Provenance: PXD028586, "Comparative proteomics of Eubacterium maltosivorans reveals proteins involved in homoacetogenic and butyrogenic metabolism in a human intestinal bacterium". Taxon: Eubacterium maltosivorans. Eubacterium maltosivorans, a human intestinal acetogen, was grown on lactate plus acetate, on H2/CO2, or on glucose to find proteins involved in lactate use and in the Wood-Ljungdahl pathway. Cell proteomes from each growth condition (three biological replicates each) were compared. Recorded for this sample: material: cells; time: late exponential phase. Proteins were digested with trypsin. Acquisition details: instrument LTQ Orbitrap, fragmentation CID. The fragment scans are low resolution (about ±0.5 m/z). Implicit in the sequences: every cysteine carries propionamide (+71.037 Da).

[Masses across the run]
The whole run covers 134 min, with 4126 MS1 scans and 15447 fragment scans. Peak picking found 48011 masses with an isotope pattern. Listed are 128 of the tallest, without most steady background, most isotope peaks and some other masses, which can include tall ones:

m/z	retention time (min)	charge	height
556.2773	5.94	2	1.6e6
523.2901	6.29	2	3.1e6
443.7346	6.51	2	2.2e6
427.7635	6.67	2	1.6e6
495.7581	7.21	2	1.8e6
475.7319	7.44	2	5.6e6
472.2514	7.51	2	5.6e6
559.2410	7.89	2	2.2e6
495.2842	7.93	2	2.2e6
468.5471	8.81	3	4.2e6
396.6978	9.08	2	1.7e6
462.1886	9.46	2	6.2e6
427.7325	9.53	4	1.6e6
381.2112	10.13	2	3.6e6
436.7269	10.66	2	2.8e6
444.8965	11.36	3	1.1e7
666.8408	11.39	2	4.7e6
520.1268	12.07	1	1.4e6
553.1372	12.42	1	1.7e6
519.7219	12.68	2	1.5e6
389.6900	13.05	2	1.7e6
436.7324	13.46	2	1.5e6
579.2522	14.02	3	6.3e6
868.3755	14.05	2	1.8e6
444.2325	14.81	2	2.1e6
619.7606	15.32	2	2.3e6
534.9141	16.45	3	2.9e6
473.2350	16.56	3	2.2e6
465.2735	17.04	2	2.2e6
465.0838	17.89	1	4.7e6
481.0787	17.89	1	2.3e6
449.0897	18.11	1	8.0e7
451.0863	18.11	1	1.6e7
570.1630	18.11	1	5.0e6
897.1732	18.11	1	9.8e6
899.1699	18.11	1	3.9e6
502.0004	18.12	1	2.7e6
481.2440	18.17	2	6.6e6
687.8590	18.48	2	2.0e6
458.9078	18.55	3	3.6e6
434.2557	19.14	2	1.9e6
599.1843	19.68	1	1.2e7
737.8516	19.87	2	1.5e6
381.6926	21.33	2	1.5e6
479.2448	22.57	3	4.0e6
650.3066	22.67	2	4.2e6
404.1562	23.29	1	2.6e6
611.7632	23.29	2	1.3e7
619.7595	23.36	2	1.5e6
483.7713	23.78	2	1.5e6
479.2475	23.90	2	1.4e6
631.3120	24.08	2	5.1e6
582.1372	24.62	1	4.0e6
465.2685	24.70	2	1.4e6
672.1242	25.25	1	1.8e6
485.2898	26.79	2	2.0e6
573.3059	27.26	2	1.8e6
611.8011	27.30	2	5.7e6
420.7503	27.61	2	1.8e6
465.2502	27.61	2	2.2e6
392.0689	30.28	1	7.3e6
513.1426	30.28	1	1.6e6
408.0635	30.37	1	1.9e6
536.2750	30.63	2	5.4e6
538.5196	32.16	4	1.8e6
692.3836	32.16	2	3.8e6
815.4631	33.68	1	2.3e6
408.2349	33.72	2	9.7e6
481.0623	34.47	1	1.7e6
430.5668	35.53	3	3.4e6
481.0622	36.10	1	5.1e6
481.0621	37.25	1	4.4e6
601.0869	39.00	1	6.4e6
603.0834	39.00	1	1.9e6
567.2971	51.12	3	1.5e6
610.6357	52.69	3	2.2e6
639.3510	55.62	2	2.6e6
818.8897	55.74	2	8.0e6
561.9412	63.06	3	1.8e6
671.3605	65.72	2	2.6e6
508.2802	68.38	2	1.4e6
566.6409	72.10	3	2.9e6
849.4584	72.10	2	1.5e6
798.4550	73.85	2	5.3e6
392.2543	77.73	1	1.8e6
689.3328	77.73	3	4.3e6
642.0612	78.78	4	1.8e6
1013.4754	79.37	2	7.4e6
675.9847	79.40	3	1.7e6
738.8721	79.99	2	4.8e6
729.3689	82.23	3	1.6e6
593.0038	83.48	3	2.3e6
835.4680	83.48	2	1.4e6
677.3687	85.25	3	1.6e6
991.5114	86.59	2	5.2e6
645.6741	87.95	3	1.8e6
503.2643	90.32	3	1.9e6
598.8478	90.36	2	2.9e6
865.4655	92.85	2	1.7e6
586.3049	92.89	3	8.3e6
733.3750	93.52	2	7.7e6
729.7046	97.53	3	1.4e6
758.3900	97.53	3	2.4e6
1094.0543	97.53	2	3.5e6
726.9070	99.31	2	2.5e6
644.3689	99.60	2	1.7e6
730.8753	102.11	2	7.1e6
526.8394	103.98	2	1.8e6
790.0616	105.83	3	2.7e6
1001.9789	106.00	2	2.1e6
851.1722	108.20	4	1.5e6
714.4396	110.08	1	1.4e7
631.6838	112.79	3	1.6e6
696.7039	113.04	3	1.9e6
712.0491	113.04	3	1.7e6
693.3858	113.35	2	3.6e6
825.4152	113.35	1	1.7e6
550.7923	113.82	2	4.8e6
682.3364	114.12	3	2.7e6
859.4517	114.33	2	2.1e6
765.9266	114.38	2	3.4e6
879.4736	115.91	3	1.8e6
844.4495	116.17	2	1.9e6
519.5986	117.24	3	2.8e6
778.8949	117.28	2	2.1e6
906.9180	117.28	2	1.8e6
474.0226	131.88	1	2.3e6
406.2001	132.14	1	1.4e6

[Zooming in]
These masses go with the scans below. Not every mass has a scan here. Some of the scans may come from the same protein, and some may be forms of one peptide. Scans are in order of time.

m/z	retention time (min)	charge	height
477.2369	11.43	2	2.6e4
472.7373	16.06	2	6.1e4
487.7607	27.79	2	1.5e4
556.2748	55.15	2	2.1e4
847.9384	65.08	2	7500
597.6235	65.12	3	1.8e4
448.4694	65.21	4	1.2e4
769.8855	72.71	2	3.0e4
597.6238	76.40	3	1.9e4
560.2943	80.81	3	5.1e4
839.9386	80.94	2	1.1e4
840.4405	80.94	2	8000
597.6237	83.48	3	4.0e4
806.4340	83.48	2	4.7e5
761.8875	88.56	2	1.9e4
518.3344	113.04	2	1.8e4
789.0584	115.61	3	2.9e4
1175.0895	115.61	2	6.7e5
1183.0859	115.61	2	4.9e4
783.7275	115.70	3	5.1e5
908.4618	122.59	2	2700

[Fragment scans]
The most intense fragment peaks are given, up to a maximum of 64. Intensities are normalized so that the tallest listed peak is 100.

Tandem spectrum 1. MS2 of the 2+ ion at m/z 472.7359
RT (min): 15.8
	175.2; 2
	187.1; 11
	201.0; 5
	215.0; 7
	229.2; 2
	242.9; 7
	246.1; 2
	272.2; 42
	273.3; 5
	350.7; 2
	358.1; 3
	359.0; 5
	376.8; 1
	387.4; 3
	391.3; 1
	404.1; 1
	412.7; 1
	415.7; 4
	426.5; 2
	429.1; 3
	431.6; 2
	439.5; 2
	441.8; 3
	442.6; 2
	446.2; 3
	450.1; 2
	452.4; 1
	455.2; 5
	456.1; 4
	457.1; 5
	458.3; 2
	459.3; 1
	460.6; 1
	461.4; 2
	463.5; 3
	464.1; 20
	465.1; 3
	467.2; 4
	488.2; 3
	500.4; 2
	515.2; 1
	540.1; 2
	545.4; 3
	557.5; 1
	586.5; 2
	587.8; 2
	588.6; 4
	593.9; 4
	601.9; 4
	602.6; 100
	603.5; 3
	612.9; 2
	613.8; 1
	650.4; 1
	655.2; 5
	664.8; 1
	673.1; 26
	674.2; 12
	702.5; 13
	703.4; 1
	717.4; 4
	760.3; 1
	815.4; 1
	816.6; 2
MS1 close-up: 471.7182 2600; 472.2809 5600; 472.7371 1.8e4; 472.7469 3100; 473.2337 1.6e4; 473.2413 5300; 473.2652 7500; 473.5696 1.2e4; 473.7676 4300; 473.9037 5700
Match: LEDVTDPR
Est. probability: 0.99
Also possible: none in contention
From: V-type ATP synthase subunit C (CPZ25_003370, A0A4P9C4P4)
Marked peaks: 272.2 [y(2)+] | 488.2 [y(4)+] | 702.5 [y(6)+] | 358.1 [b(3)+] | 457.1 [b(4)+] | 673.1 [b(6)+] | 540.1 [b(5)-H2O+] | 655.2 [b(6)-H2O+] | 215.0 [a(2)+] | 674.2 [b(6)+ 13C] | 703.4 [y(6)+ 13C]

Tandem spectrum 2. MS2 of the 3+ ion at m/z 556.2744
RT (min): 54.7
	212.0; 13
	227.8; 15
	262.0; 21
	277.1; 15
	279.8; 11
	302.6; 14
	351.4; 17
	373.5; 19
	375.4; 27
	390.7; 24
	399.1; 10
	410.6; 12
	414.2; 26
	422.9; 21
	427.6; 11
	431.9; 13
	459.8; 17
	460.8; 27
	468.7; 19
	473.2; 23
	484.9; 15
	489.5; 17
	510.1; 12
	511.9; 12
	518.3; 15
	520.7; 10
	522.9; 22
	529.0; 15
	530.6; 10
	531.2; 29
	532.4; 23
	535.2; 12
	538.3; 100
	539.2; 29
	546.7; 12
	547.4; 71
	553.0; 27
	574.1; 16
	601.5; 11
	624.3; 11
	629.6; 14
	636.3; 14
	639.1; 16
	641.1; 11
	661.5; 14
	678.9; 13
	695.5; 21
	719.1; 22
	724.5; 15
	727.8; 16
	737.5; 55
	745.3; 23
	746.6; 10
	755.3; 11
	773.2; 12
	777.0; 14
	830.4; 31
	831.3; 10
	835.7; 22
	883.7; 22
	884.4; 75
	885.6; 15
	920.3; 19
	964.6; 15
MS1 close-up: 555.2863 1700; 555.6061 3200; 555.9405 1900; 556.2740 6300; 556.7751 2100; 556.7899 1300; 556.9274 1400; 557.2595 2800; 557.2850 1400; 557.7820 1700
Match: unassigned

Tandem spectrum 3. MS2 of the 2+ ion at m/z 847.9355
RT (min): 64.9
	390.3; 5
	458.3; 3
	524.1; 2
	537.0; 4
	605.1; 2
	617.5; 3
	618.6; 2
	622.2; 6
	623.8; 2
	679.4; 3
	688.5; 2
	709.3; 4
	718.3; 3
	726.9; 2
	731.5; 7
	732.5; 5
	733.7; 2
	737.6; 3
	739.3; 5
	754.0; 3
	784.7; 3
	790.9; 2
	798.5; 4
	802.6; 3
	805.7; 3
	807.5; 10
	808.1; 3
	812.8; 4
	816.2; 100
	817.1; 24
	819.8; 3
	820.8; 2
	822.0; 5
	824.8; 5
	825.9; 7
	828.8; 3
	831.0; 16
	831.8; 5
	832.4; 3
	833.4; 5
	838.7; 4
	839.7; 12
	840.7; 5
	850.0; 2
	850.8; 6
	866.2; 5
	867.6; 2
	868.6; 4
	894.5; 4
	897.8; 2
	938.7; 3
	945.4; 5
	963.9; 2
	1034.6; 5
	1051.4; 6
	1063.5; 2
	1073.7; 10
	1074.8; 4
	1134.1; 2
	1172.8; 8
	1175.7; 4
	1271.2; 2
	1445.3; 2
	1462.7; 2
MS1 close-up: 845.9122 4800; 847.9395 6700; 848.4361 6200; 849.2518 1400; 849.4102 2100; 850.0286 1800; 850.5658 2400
Match: M[Oxidation]NFNVQTLNNISKR
Est. probability: 0.90
Also possible: none in contention
From: D-3-phosphoglycerate dehydrogenase (CPZ25_016590, A0A4P9CDB3)
Marked peaks: 390.3 [y(3)+] | 617.5 [y(5)+] | 731.5 [y(6)+] | 1073.7 [y(9)+] | 1172.8 [y(10)+] | 833.4 [b(7)-H2O+] | 1175.7 [b(10)-NH3+] | 1074.8 [y(9)+ 13C]

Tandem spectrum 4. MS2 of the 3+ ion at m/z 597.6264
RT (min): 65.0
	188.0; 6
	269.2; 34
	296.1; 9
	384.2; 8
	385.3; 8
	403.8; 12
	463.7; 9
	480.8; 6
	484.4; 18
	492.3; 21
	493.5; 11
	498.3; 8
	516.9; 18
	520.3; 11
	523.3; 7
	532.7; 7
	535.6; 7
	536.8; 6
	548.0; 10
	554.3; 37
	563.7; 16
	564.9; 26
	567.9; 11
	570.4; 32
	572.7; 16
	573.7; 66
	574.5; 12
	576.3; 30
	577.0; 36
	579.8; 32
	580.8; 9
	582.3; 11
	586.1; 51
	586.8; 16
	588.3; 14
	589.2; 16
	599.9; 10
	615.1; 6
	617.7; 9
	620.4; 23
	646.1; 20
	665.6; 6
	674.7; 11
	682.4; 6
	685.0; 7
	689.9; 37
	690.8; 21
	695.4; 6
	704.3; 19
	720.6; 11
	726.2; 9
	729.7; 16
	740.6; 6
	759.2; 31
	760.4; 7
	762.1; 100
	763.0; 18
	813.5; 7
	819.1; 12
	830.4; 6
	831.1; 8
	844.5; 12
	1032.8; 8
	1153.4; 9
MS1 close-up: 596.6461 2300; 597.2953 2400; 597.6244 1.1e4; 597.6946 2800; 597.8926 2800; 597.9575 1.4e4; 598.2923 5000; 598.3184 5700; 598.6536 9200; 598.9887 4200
Match: MHDM[Oxidation]DIPESVKFIGR
Est. probability: 0.99
Also possible: none in contention
From: D-3-phosphoglycerate dehydrogenase (CPZ25_016590, A0A4P9CDB3)
Marked peaks: 492.3 [y(4)+] | 620.4 [y(5)+] | 403.8 [y(7)++] | 516.9 [y(9)++] | 573.7 [y(10)++] | 704.3 [y(12)++] | 762.1 [y(13)++] | 830.4 [y(14)++] | 554.3 [y(14)+++] | 269.2 [b(2)+] | 384.2 [b(3)+] | 646.1 [b(5)+] | 759.2 [b(6)+] | 586.1 [b(10)++] | 695.4 [y(12)-H2O++] | 484.4 [b(8)-H2O++] | 1153.4 [b(10)-H2O+] | 760.4 [b(6)+ 13C]

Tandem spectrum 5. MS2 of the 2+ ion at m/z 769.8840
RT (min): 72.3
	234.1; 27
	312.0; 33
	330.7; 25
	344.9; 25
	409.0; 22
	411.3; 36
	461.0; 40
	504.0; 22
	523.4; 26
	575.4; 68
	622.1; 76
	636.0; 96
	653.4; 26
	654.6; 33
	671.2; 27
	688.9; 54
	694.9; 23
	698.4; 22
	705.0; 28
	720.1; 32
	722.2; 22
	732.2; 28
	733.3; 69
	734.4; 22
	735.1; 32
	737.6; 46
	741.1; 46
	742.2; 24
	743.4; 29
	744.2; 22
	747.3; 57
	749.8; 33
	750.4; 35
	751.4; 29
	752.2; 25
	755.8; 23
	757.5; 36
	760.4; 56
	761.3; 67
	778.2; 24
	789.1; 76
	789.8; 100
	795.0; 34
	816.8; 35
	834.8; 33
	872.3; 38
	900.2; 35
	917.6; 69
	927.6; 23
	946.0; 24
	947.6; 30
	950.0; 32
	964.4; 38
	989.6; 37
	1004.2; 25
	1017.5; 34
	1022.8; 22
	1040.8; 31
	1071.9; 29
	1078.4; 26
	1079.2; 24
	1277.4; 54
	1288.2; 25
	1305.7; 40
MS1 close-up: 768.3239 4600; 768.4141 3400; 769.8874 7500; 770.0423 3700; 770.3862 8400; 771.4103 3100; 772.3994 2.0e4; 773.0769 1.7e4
Match: M[Oxidation]NFNVQTLNNISK
Est. probability: 0.99
Also possible: none in contention
From: D-3-phosphoglycerate dehydrogenase (CPZ25_016590, A0A4P9CDB3)
Marked peaks: 575.4 [y(5)+] | 344.9 [y(6)++] | 917.6 [y(8)+] | 409.0 [b(3)+] | 523.4 [b(4)+] | 622.1 [b(5)+] | 750.4 [b(6)+] | 964.4 [b(8)+] | 1078.4 [b(9)+] | 1305.7 [b(11)+] | 732.2 [b(6)-H2O+] | 947.6 [b(8)-NH3+] | 234.1 [y(2)+ or a(2)+] | 761.3 [prec-H2O++]

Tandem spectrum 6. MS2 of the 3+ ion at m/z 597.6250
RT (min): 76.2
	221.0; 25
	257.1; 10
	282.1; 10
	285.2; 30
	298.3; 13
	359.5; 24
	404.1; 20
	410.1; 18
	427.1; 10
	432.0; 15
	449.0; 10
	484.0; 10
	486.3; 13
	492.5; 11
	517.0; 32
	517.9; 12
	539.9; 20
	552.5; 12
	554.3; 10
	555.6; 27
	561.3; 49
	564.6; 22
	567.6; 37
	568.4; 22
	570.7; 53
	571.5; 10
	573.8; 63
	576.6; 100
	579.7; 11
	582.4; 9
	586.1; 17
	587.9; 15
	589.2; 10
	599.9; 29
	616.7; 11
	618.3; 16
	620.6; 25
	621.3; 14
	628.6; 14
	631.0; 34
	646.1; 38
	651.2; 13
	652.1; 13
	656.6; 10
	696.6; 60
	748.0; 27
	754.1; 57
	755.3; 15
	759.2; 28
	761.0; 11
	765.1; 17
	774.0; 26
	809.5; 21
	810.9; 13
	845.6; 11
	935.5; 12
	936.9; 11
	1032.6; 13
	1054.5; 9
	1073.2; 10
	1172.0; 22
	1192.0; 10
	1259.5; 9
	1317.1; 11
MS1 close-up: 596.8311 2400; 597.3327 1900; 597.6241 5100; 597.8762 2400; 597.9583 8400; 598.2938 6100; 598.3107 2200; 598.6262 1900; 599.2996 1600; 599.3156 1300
Same precursor as scan 4, but 11 min later. A modification may sit on another residue here, which would move the fragments between the two sites. Shared peaks include that scan's b(5)+, b(6)+, y(4)+, y(5)+, y(7)++, y(9)++ and y(10)++.
Match: M[Oxidation]HDMDIPESVKFIGR
Est. probability: 0.98
Also possible: none in contention
From: D-3-phosphoglycerate dehydrogenase (CPZ25_016590, A0A4P9CDB3)
Marked peaks: 492.5 [y(4)+] | 620.6 [y(5)+] | 404.1 [y(7)++] | 935.5 [y(8)+] | 1032.6 [y(9)+] | 517.0 [y(9)++] | 573.8 [y(10)++] | 631.0 [y(11)++] | 696.6 [y(12)++] | 754.1 [y(13)++] | 285.2 [b(2)+] | 646.1 [b(5)+] | 759.2 [b(6)+] | 539.9 [b(14)+++] | 1054.5 [b(9)-H2O+] | 618.3 [a(5)+]

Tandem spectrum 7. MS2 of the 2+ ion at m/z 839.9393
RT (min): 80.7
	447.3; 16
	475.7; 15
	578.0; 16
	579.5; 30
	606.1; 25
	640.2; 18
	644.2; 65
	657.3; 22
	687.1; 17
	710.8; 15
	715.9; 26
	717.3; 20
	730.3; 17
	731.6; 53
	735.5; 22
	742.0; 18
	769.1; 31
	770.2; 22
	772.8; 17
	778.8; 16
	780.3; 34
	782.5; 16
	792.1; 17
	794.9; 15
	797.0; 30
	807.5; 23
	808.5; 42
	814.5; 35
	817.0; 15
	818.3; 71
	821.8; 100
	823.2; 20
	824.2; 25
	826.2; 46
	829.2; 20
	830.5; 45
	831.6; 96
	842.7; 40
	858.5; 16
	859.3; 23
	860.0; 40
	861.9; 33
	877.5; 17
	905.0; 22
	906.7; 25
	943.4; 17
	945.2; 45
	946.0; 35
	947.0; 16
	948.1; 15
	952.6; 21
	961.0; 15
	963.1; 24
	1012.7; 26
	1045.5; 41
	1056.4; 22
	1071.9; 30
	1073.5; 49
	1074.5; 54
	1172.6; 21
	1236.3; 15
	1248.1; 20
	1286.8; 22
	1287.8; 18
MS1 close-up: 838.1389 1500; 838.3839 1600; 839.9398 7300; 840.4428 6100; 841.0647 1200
Match: MNFNVQTLNNISKR
Est. probability: 0.90
Also possible: none in contention
From: D-3-phosphoglycerate dehydrogenase (CPZ25_016590, A0A4P9CDB3)
Marked peaks: 945.2 [y(8)+] | 1073.5 [y(9)+] | 1172.6 [y(10)+] | 1286.8 [y(11)+] | 644.2 [y(11)++] | 606.1 [b(5)+] | 1056.4 [y(9)-NH3+] | 717.3 [b(6)-NH3+ or y(12)++] | 830.5 [prec-H2O++] | 946.0 [y(8)+ 13C] | 1287.8 [y(11)+ 13C]

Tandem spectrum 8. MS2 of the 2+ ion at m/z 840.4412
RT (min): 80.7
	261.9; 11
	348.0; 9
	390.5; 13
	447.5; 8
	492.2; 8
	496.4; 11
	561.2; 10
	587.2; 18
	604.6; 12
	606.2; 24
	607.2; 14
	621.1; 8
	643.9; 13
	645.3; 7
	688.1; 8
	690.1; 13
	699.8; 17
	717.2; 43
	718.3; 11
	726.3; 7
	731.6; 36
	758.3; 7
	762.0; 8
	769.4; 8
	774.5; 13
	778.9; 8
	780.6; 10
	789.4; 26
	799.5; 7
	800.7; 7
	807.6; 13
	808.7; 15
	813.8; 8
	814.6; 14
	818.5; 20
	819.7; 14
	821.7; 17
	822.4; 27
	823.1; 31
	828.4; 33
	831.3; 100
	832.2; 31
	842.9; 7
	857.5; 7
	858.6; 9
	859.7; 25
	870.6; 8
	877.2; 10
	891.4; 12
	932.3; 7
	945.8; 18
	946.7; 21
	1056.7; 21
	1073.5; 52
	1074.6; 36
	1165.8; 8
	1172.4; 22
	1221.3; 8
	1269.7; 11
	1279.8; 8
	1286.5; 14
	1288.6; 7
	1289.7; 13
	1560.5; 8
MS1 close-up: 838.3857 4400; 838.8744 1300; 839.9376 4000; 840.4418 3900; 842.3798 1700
Match: MNFNVQTLNNISKR picked at isotope +1
Est. probability: 0.98
Also possible: none in contention
From: D-3-phosphoglycerate dehydrogenase (CPZ25_016590, A0A4P9CDB3)
Marked peaks: 731.6 [y(6)+] | 1073.5 [y(9)+] | 1172.4 [y(10)+] | 1286.5 [y(11)+] | 643.9 [y(11)++] | 774.5 [y(13)++] | 606.2 [b(5)+] | 1289.7 [b(11)+] | 717.2 [b(6)-NH3+ or y(12)++] | 831.3 [prec-H2O++] | 1074.6 [y(9)+ 13C]

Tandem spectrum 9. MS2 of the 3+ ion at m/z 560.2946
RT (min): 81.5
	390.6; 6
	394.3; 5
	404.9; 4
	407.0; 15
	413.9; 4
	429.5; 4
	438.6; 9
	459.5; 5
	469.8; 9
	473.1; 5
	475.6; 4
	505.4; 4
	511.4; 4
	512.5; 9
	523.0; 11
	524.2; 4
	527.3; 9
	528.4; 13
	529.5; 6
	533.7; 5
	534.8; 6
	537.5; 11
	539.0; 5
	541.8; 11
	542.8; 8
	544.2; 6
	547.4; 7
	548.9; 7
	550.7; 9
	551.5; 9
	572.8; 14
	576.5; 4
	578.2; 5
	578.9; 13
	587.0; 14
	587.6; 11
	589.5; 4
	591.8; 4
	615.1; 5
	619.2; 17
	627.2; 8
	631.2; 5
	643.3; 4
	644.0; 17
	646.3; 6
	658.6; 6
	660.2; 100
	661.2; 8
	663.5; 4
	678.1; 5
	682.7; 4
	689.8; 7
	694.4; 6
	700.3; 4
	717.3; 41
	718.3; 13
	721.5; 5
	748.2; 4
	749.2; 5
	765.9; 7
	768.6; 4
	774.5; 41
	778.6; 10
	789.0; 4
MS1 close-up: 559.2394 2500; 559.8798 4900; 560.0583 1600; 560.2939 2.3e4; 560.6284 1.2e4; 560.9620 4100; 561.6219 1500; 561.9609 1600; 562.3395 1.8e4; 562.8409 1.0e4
Match: MNFNVQTLNNISKR
Est. probability: 0.99
Also possible: none in contention
From: D-3-phosphoglycerate dehydrogenase (CPZ25_016590, A0A4P9CDB3)
Marked peaks: 537.5 [y(9)++] | 587.0 [y(10)++] | 644.0 [y(11)++] | 717.3 [y(12)++] | 774.5 [y(13)++] | 523.0 [b(9)-H2O++]

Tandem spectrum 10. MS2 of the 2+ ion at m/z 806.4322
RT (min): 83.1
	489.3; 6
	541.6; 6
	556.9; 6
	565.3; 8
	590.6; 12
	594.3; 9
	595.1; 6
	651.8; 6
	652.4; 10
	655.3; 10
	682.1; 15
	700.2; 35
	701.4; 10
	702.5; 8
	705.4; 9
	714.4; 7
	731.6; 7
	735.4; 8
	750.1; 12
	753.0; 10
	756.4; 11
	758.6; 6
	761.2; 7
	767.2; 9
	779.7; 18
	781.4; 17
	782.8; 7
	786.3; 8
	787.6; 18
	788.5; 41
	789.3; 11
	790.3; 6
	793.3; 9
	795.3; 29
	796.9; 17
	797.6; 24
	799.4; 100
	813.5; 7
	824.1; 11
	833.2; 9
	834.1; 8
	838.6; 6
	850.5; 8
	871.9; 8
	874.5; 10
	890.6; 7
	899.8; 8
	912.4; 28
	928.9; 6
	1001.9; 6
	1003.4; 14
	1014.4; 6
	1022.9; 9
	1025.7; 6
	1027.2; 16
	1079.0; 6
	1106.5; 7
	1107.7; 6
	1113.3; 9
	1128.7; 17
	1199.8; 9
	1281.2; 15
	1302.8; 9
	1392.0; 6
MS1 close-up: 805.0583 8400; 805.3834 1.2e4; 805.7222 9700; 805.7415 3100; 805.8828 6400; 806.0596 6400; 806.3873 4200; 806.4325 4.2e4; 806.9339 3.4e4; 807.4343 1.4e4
Match: ALLDATDIPNEQLAK
Est. probability: 0.99
Also possible: none in contention
From: V-type ATP synthase subunit C (CPZ25_003370, A0A4P9C4P4)
Marked peaks: 799.4 [y(7)+] | 912.4 [y(8)+] | 1027.2 [y(9)+] | 1128.7 [y(10)+] | 714.4 [y(13)++] | 700.2 [b(7)+] | 813.5 [b(8)+] | 781.4 [y(7)-H2O+] | 795.3 [b(8)-H2O+] | 797.6 [prec-H2O++]

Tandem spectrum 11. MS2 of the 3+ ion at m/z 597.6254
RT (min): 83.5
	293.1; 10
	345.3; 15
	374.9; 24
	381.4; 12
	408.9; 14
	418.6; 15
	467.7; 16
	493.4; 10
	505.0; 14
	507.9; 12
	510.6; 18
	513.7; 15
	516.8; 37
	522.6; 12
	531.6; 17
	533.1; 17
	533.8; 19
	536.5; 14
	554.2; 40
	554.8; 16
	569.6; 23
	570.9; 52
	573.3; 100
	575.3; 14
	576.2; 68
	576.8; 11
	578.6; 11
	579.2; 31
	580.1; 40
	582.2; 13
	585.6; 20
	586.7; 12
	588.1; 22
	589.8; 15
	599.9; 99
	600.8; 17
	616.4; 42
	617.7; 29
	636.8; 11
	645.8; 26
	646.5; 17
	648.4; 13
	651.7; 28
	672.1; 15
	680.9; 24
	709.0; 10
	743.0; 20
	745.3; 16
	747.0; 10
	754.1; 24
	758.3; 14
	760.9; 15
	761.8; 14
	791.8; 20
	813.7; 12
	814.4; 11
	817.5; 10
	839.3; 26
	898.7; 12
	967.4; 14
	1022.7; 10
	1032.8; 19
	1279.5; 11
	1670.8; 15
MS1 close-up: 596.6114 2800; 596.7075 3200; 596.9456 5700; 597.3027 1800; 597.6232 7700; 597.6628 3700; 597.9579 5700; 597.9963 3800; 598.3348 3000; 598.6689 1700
Same precursor as scan 4, but 19 min later. Recurring here: that scan's y(9)++, y(10)++ and y(14)+++.
Match: MHDM[Oxidation]DIPESVKFIGR
Est. probability: 0.55
Also possible: M[Oxidation]HDMDIPESVKFIGR (confidence 0.35)
From: D-3-phosphoglycerate dehydrogenase (CPZ25_016590, A0A4P9CDB3)
Marked peaks (top candidate): 345.3 [y(3)+] | 1032.8 [y(9)+] | 516.8 [y(9)++] | 573.3 [y(10)++] | 554.2 [y(14)+++] | 493.4 [b(8)++] | 967.4 [b(8)-H2O+]

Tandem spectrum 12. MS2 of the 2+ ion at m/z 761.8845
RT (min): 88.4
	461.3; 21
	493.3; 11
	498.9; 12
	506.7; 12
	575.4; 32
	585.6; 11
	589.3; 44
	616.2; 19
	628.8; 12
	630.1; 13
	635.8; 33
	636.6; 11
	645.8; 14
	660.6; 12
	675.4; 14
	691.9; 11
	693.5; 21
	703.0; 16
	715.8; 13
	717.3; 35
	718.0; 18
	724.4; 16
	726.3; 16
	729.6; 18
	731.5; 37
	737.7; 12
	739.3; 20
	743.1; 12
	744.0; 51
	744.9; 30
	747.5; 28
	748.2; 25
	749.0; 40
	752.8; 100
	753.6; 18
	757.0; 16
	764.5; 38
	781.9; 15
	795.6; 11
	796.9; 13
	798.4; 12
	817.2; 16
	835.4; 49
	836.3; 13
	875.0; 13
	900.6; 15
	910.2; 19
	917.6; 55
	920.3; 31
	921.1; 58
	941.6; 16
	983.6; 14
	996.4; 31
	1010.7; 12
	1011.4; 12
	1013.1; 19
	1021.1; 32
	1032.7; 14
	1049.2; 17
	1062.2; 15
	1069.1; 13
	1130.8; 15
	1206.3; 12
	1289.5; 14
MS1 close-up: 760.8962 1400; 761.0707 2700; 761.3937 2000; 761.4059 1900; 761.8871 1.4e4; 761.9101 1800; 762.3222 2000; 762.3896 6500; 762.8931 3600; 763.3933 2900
Match: MNFNVQTLNNISK
Est. probability: 0.95
Also possible: none in contention
From: D-3-phosphoglycerate dehydrogenase (CPZ25_016590, A0A4P9CDB3)
Marked peaks: 461.3 [y(4)+] | 575.4 [y(5)+] | 917.6 [y(8)+] | 1130.8 [y(10)+] | 835.4 [b(7)+] | 900.6 [y(8)-NH3+] | 589.3 [b(5)-NH3+] | 752.8 [prec-H2O++] | 836.3 [b(7)+ 13C]

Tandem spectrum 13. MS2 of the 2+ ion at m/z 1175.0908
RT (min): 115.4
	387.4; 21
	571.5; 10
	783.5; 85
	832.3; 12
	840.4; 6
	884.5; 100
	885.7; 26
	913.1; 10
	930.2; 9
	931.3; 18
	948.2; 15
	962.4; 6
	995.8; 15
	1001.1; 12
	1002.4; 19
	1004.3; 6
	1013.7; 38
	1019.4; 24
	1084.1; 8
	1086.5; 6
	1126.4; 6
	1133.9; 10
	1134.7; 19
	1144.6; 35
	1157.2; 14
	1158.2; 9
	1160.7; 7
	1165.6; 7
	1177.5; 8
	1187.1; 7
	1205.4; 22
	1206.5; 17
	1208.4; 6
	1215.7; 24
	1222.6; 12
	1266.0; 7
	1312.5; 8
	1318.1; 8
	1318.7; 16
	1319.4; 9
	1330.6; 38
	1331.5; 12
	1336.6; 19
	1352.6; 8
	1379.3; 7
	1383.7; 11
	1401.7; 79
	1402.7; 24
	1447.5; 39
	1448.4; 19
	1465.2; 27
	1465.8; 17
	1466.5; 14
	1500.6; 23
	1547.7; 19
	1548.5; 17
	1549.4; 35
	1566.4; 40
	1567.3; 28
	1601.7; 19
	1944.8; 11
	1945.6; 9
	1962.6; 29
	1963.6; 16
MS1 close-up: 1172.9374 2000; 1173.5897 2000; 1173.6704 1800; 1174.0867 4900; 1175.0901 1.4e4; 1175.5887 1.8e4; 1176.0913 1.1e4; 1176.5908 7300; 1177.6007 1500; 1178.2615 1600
Match: LLDENYTVADAMETPDAILVR
Est. probability: 0.99
Also possible: none in contention
From: D-3-phosphoglycerate dehydrogenase (CPZ25_016590, A0A4P9CDB3)
Marked peaks: 387.4 [y(3)+] | 571.5 [y(5)+] | 783.5 [y(7)+] | 884.5 [y(8)+] | 1013.7 [y(9)+] | 1144.6 [y(10)+] | 1215.7 [y(11)+] | 1330.6 [y(12)+] | 1401.7 [y(13)+] | 1500.6 [y(14)+] | 1601.7 [y(15)+] | 1004.3 [y(18)++] | 948.2 [b(8)+] | 1019.4 [b(9)+] | 1134.7 [b(10)+] | 1205.4 [b(11)+] | 1336.6 [b(12)+] | 1465.8 [b(13)+] | 1566.4 [b(14)+] | 1962.6 [b(18)+] | 1126.4 [y(10)-H2O+] | 1312.5 [y(12)-H2O+] | 1383.7 [y(13)-H2O+] | 832.3 [b(7)-NH3+] | 930.2 [b(8)-H2O+] | 931.3 [b(8)-NH3+] | 1002.4 [b(9)-NH3+] | 1318.7 [b(12)-H2O+] | 1319.4 [b(12)-NH3+] | 1447.5 [b(13)-H2O+] | 1944.8 [b(18)-H2O+] | 1177.5 [a(11)+] | 1206.5 [b(11)+ 13C] | 1331.5 [y(12)+ 13C] | 1402.7 [y(13)+ 13C] | 1448.4 [b(13)-H2O+ 13C] | 1567.3 [b(14)+ 13C] | 1945.6 [b(18)-H2O+ 13C] | 1963.6 [b(18)+ 13C]

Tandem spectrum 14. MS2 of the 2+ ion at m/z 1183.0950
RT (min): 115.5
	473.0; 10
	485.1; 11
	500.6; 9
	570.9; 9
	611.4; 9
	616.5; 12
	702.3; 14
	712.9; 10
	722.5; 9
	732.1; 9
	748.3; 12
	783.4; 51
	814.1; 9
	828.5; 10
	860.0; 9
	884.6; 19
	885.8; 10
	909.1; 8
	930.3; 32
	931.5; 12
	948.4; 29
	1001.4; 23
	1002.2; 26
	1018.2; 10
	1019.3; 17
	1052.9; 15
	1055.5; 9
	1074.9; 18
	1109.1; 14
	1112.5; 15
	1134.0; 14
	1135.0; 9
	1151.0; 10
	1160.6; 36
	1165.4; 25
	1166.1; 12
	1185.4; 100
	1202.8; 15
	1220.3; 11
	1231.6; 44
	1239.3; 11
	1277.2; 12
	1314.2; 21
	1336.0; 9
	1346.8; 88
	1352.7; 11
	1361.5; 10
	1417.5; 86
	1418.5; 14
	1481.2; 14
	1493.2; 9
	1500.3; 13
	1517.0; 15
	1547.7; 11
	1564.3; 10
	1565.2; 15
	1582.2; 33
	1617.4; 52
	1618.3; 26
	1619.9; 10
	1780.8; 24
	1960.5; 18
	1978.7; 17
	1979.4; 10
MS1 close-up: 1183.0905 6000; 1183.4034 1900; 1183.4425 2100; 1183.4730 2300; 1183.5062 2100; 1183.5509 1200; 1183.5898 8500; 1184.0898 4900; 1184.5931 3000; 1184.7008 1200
Against scan 13, the neutral mass is about 16.01 Da heavier. Recurring here: scan 13's b(8)+, b(9)+, y(7)+ and y(8)+. Shifted by that mass: scan 13's b(12)+ to 1352.7, b(18)+ to 1978.7, y(10)+ to 1160.6, y(11)+ to 1231.6, y(12)+ to 1346.8.
Match: LLDENYTVADAM[Oxidation]ETPDAILVR
Est. probability: 0.90
Also possible: none in contention
From: D-3-phosphoglycerate dehydrogenase (CPZ25_016590, A0A4P9CDB3)
Marked peaks: 783.4 [y(7)+] | 884.6 [y(8)+] | 1160.6 [y(10)+] | 1231.6 [y(11)+] | 616.5 [y(11)++] | 1346.8 [y(12)+] | 1417.5 [y(13)+] | 1617.4 [y(15)+] | 1780.8 [y(16)+] | 748.3 [b(6)+] | 948.4 [b(8)+] | 1019.3 [b(9)+] | 1352.7 [b(12)+] | 1978.7 [b(18)+] | 930.3 [b(8)-H2O+] | 1001.4 [b(9)-H2O+] | 1002.2 [b(9)-NH3+] | 885.8 [y(8)+ 13C] | 1418.5 [y(13)+ 13C] | 1618.3 [y(15)+ 13C]

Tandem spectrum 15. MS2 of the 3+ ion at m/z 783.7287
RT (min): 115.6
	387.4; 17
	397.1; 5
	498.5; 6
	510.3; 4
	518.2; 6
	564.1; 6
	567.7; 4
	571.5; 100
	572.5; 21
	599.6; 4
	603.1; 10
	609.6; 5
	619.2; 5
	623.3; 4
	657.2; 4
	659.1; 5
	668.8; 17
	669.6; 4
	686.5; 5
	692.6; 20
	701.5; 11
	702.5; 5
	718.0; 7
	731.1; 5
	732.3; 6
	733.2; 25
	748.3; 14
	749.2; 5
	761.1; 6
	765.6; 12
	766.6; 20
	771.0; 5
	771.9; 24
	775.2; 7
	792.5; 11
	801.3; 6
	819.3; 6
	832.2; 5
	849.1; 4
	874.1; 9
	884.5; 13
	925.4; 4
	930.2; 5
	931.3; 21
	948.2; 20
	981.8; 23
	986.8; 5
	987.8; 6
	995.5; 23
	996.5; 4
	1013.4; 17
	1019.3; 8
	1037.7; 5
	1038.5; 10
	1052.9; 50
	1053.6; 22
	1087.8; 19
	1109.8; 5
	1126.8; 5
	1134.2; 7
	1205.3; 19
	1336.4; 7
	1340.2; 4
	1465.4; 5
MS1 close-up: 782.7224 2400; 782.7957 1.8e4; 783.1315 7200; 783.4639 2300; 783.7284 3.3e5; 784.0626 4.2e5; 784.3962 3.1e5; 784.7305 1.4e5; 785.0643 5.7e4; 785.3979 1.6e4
The same neutral mass as scan 13, at another charge and at about the same time. Shared peaks include that scan's b(9)+, b(11)+, b(12)+, b(13)+, y(3)+, y(5)+, y(8)+ and y(9)+.
Match: LLDENYTVADAMETPDAILVR
Est. probability: 0.99
Also possible: none in contention
From: D-3-phosphoglycerate dehydrogenase (CPZ25_016590, A0A4P9CDB3)
Marked peaks: 387.4 [y(3)+] | 571.5 [y(5)+] | 686.5 [y(6)+] | 884.5 [y(8)+] | 1013.4 [y(9)+] | 701.5 [y(13)++] | 801.3 [y(15)++] | 748.3 [b(6)+] | 948.2 [b(8)+] | 1019.3 [b(9)+] | 567.7 [b(10)++] | 1205.3 [b(11)+] | 603.1 [b(11)++] | 1336.4 [b(12)+] | 668.8 [b(12)++] | 1465.4 [b(13)+] | 733.2 [b(13)++] | 925.4 [b(17)++] | 981.8 [b(18)++] | 1038.5 [b(19)++] | 1087.8 [b(20)++] | 792.5 [y(15)-H2O++] | 874.1 [y(16)-H2O++] | 1052.9 [y(19)-H2O++] | 995.5 [y(9)-H2O+ or y(18)-H2O++] | 572.5 [y(5)+ 13C] | 749.2 [b(6)+ 13C]

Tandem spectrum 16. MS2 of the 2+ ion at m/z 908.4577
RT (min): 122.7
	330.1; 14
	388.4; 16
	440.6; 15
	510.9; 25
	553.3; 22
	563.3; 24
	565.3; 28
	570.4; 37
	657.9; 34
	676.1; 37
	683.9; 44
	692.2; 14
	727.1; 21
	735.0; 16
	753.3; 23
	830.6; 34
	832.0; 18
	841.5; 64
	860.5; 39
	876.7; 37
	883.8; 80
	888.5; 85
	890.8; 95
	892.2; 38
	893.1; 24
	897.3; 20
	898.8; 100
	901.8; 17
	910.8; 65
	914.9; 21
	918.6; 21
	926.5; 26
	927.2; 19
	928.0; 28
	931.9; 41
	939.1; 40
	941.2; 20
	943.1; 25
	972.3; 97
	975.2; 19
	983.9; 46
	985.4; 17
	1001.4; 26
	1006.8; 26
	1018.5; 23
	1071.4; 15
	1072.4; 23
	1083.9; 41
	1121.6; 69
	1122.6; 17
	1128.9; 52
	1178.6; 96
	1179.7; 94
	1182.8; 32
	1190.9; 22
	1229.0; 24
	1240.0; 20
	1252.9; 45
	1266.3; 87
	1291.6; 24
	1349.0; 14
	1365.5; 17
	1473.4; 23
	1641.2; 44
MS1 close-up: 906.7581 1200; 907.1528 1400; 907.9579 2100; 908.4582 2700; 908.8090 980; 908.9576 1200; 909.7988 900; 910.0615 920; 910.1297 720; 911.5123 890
Match: SDSFSIGPIANYLFQR picked at isotope +1
Est. probability: 0.80
Also possible: none in contention
From: V-type ATP synthase subunit C (CPZ25_003370, A0A4P9C4P4), if the peptide is right
Marked peaks: 563.3 [y(4)+] | 1121.6 [y(9)+] | 1178.6 [y(10)+] | 1291.6 [y(11)+] | 1252.9 [b(12)+] | 1365.5 [b(13)+] | 898.8 [prec-H2O++] | 1122.6 [y(9)+ 13C]

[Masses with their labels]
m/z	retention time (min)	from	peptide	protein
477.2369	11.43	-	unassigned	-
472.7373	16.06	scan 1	LEDVTDPR	V-type ATP synthase subunit C (A0A4P9C4P4)
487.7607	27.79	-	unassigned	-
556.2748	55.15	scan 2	unassigned	-
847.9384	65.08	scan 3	M[Oxidation]NFNVQTLNNISKR	D-3-phosphoglycerate dehydrogenase (A0A4P9CDB3)
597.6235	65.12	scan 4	MHDM[Oxidation]DIPESVKFIGR	D-3-phosphoglycerate dehydrogenase (A0A4P9CDB3)
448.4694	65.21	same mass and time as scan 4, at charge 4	MHDM[Oxidation]DIPESVKFIGR	D-3-phosphoglycerate dehydrogenase (A0A4P9CDB3)
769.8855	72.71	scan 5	M[Oxidation]NFNVQTLNNISK	D-3-phosphoglycerate dehydrogenase (A0A4P9CDB3)
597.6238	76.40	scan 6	M[Oxidation]HDMDIPESVKFIGR	D-3-phosphoglycerate dehydrogenase (A0A4P9CDB3)
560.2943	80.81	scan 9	MNFNVQTLNNISKR	D-3-phosphoglycerate dehydrogenase (A0A4P9CDB3)
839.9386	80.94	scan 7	MNFNVQTLNNISKR	D-3-phosphoglycerate dehydrogenase (A0A4P9CDB3)
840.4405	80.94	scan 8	MNFNVQTLNNISKR picked at isotope +1	D-3-phosphoglycerate dehydrogenase (A0A4P9CDB3)
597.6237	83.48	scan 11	MHDM[Oxidation]DIPESVKFIGR (site uncertain)	D-3-phosphoglycerate dehydrogenase (A0A4P9CDB3)
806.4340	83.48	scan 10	ALLDATDIPNEQLAK	V-type ATP synthase subunit C (A0A4P9C4P4)
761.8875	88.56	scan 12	MNFNVQTLNNISK	D-3-phosphoglycerate dehydrogenase (A0A4P9CDB3)
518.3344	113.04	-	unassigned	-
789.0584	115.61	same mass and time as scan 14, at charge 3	LLDENYTVADAM[Oxidation]ETPDAILVR	D-3-phosphoglycerate dehydrogenase (A0A4P9CDB3)
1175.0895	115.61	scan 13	LLDENYTVADAMETPDAILVR	D-3-phosphoglycerate dehydrogenase (A0A4P9CDB3)
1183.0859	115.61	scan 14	LLDENYTVADAM[Oxidation]ETPDAILVR	D-3-phosphoglycerate dehydrogenase (A0A4P9CDB3)
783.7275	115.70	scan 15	LLDENYTVADAMETPDAILVR	D-3-phosphoglycerate dehydrogenase (A0A4P9CDB3)
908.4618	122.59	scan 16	SDSFSIGPIANYLFQR picked at isotope +1 (uncertain)	V-type ATP synthase subunit C (A0A4P9C4P4), if the peptide is right

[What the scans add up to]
- Scans 1 and 10: 2 peptides of V-type ATP synthase subunit C (CPZ25_003370, A0A4P9C4P4). These scans cover residues 144-151 and 222-236 of its 323 residues. Scan 16 may belong here too.
- Scans 3, 4, 5, 6, 7, 8, 9, 11, 12, 13, 14 and 15: 4 peptides of D-3-phosphoglycerate dehydrogenase (CPZ25_016590, A0A4P9CDB3). These scans cover residues 1-14, 18-38 and 42-56 of its 389 residues.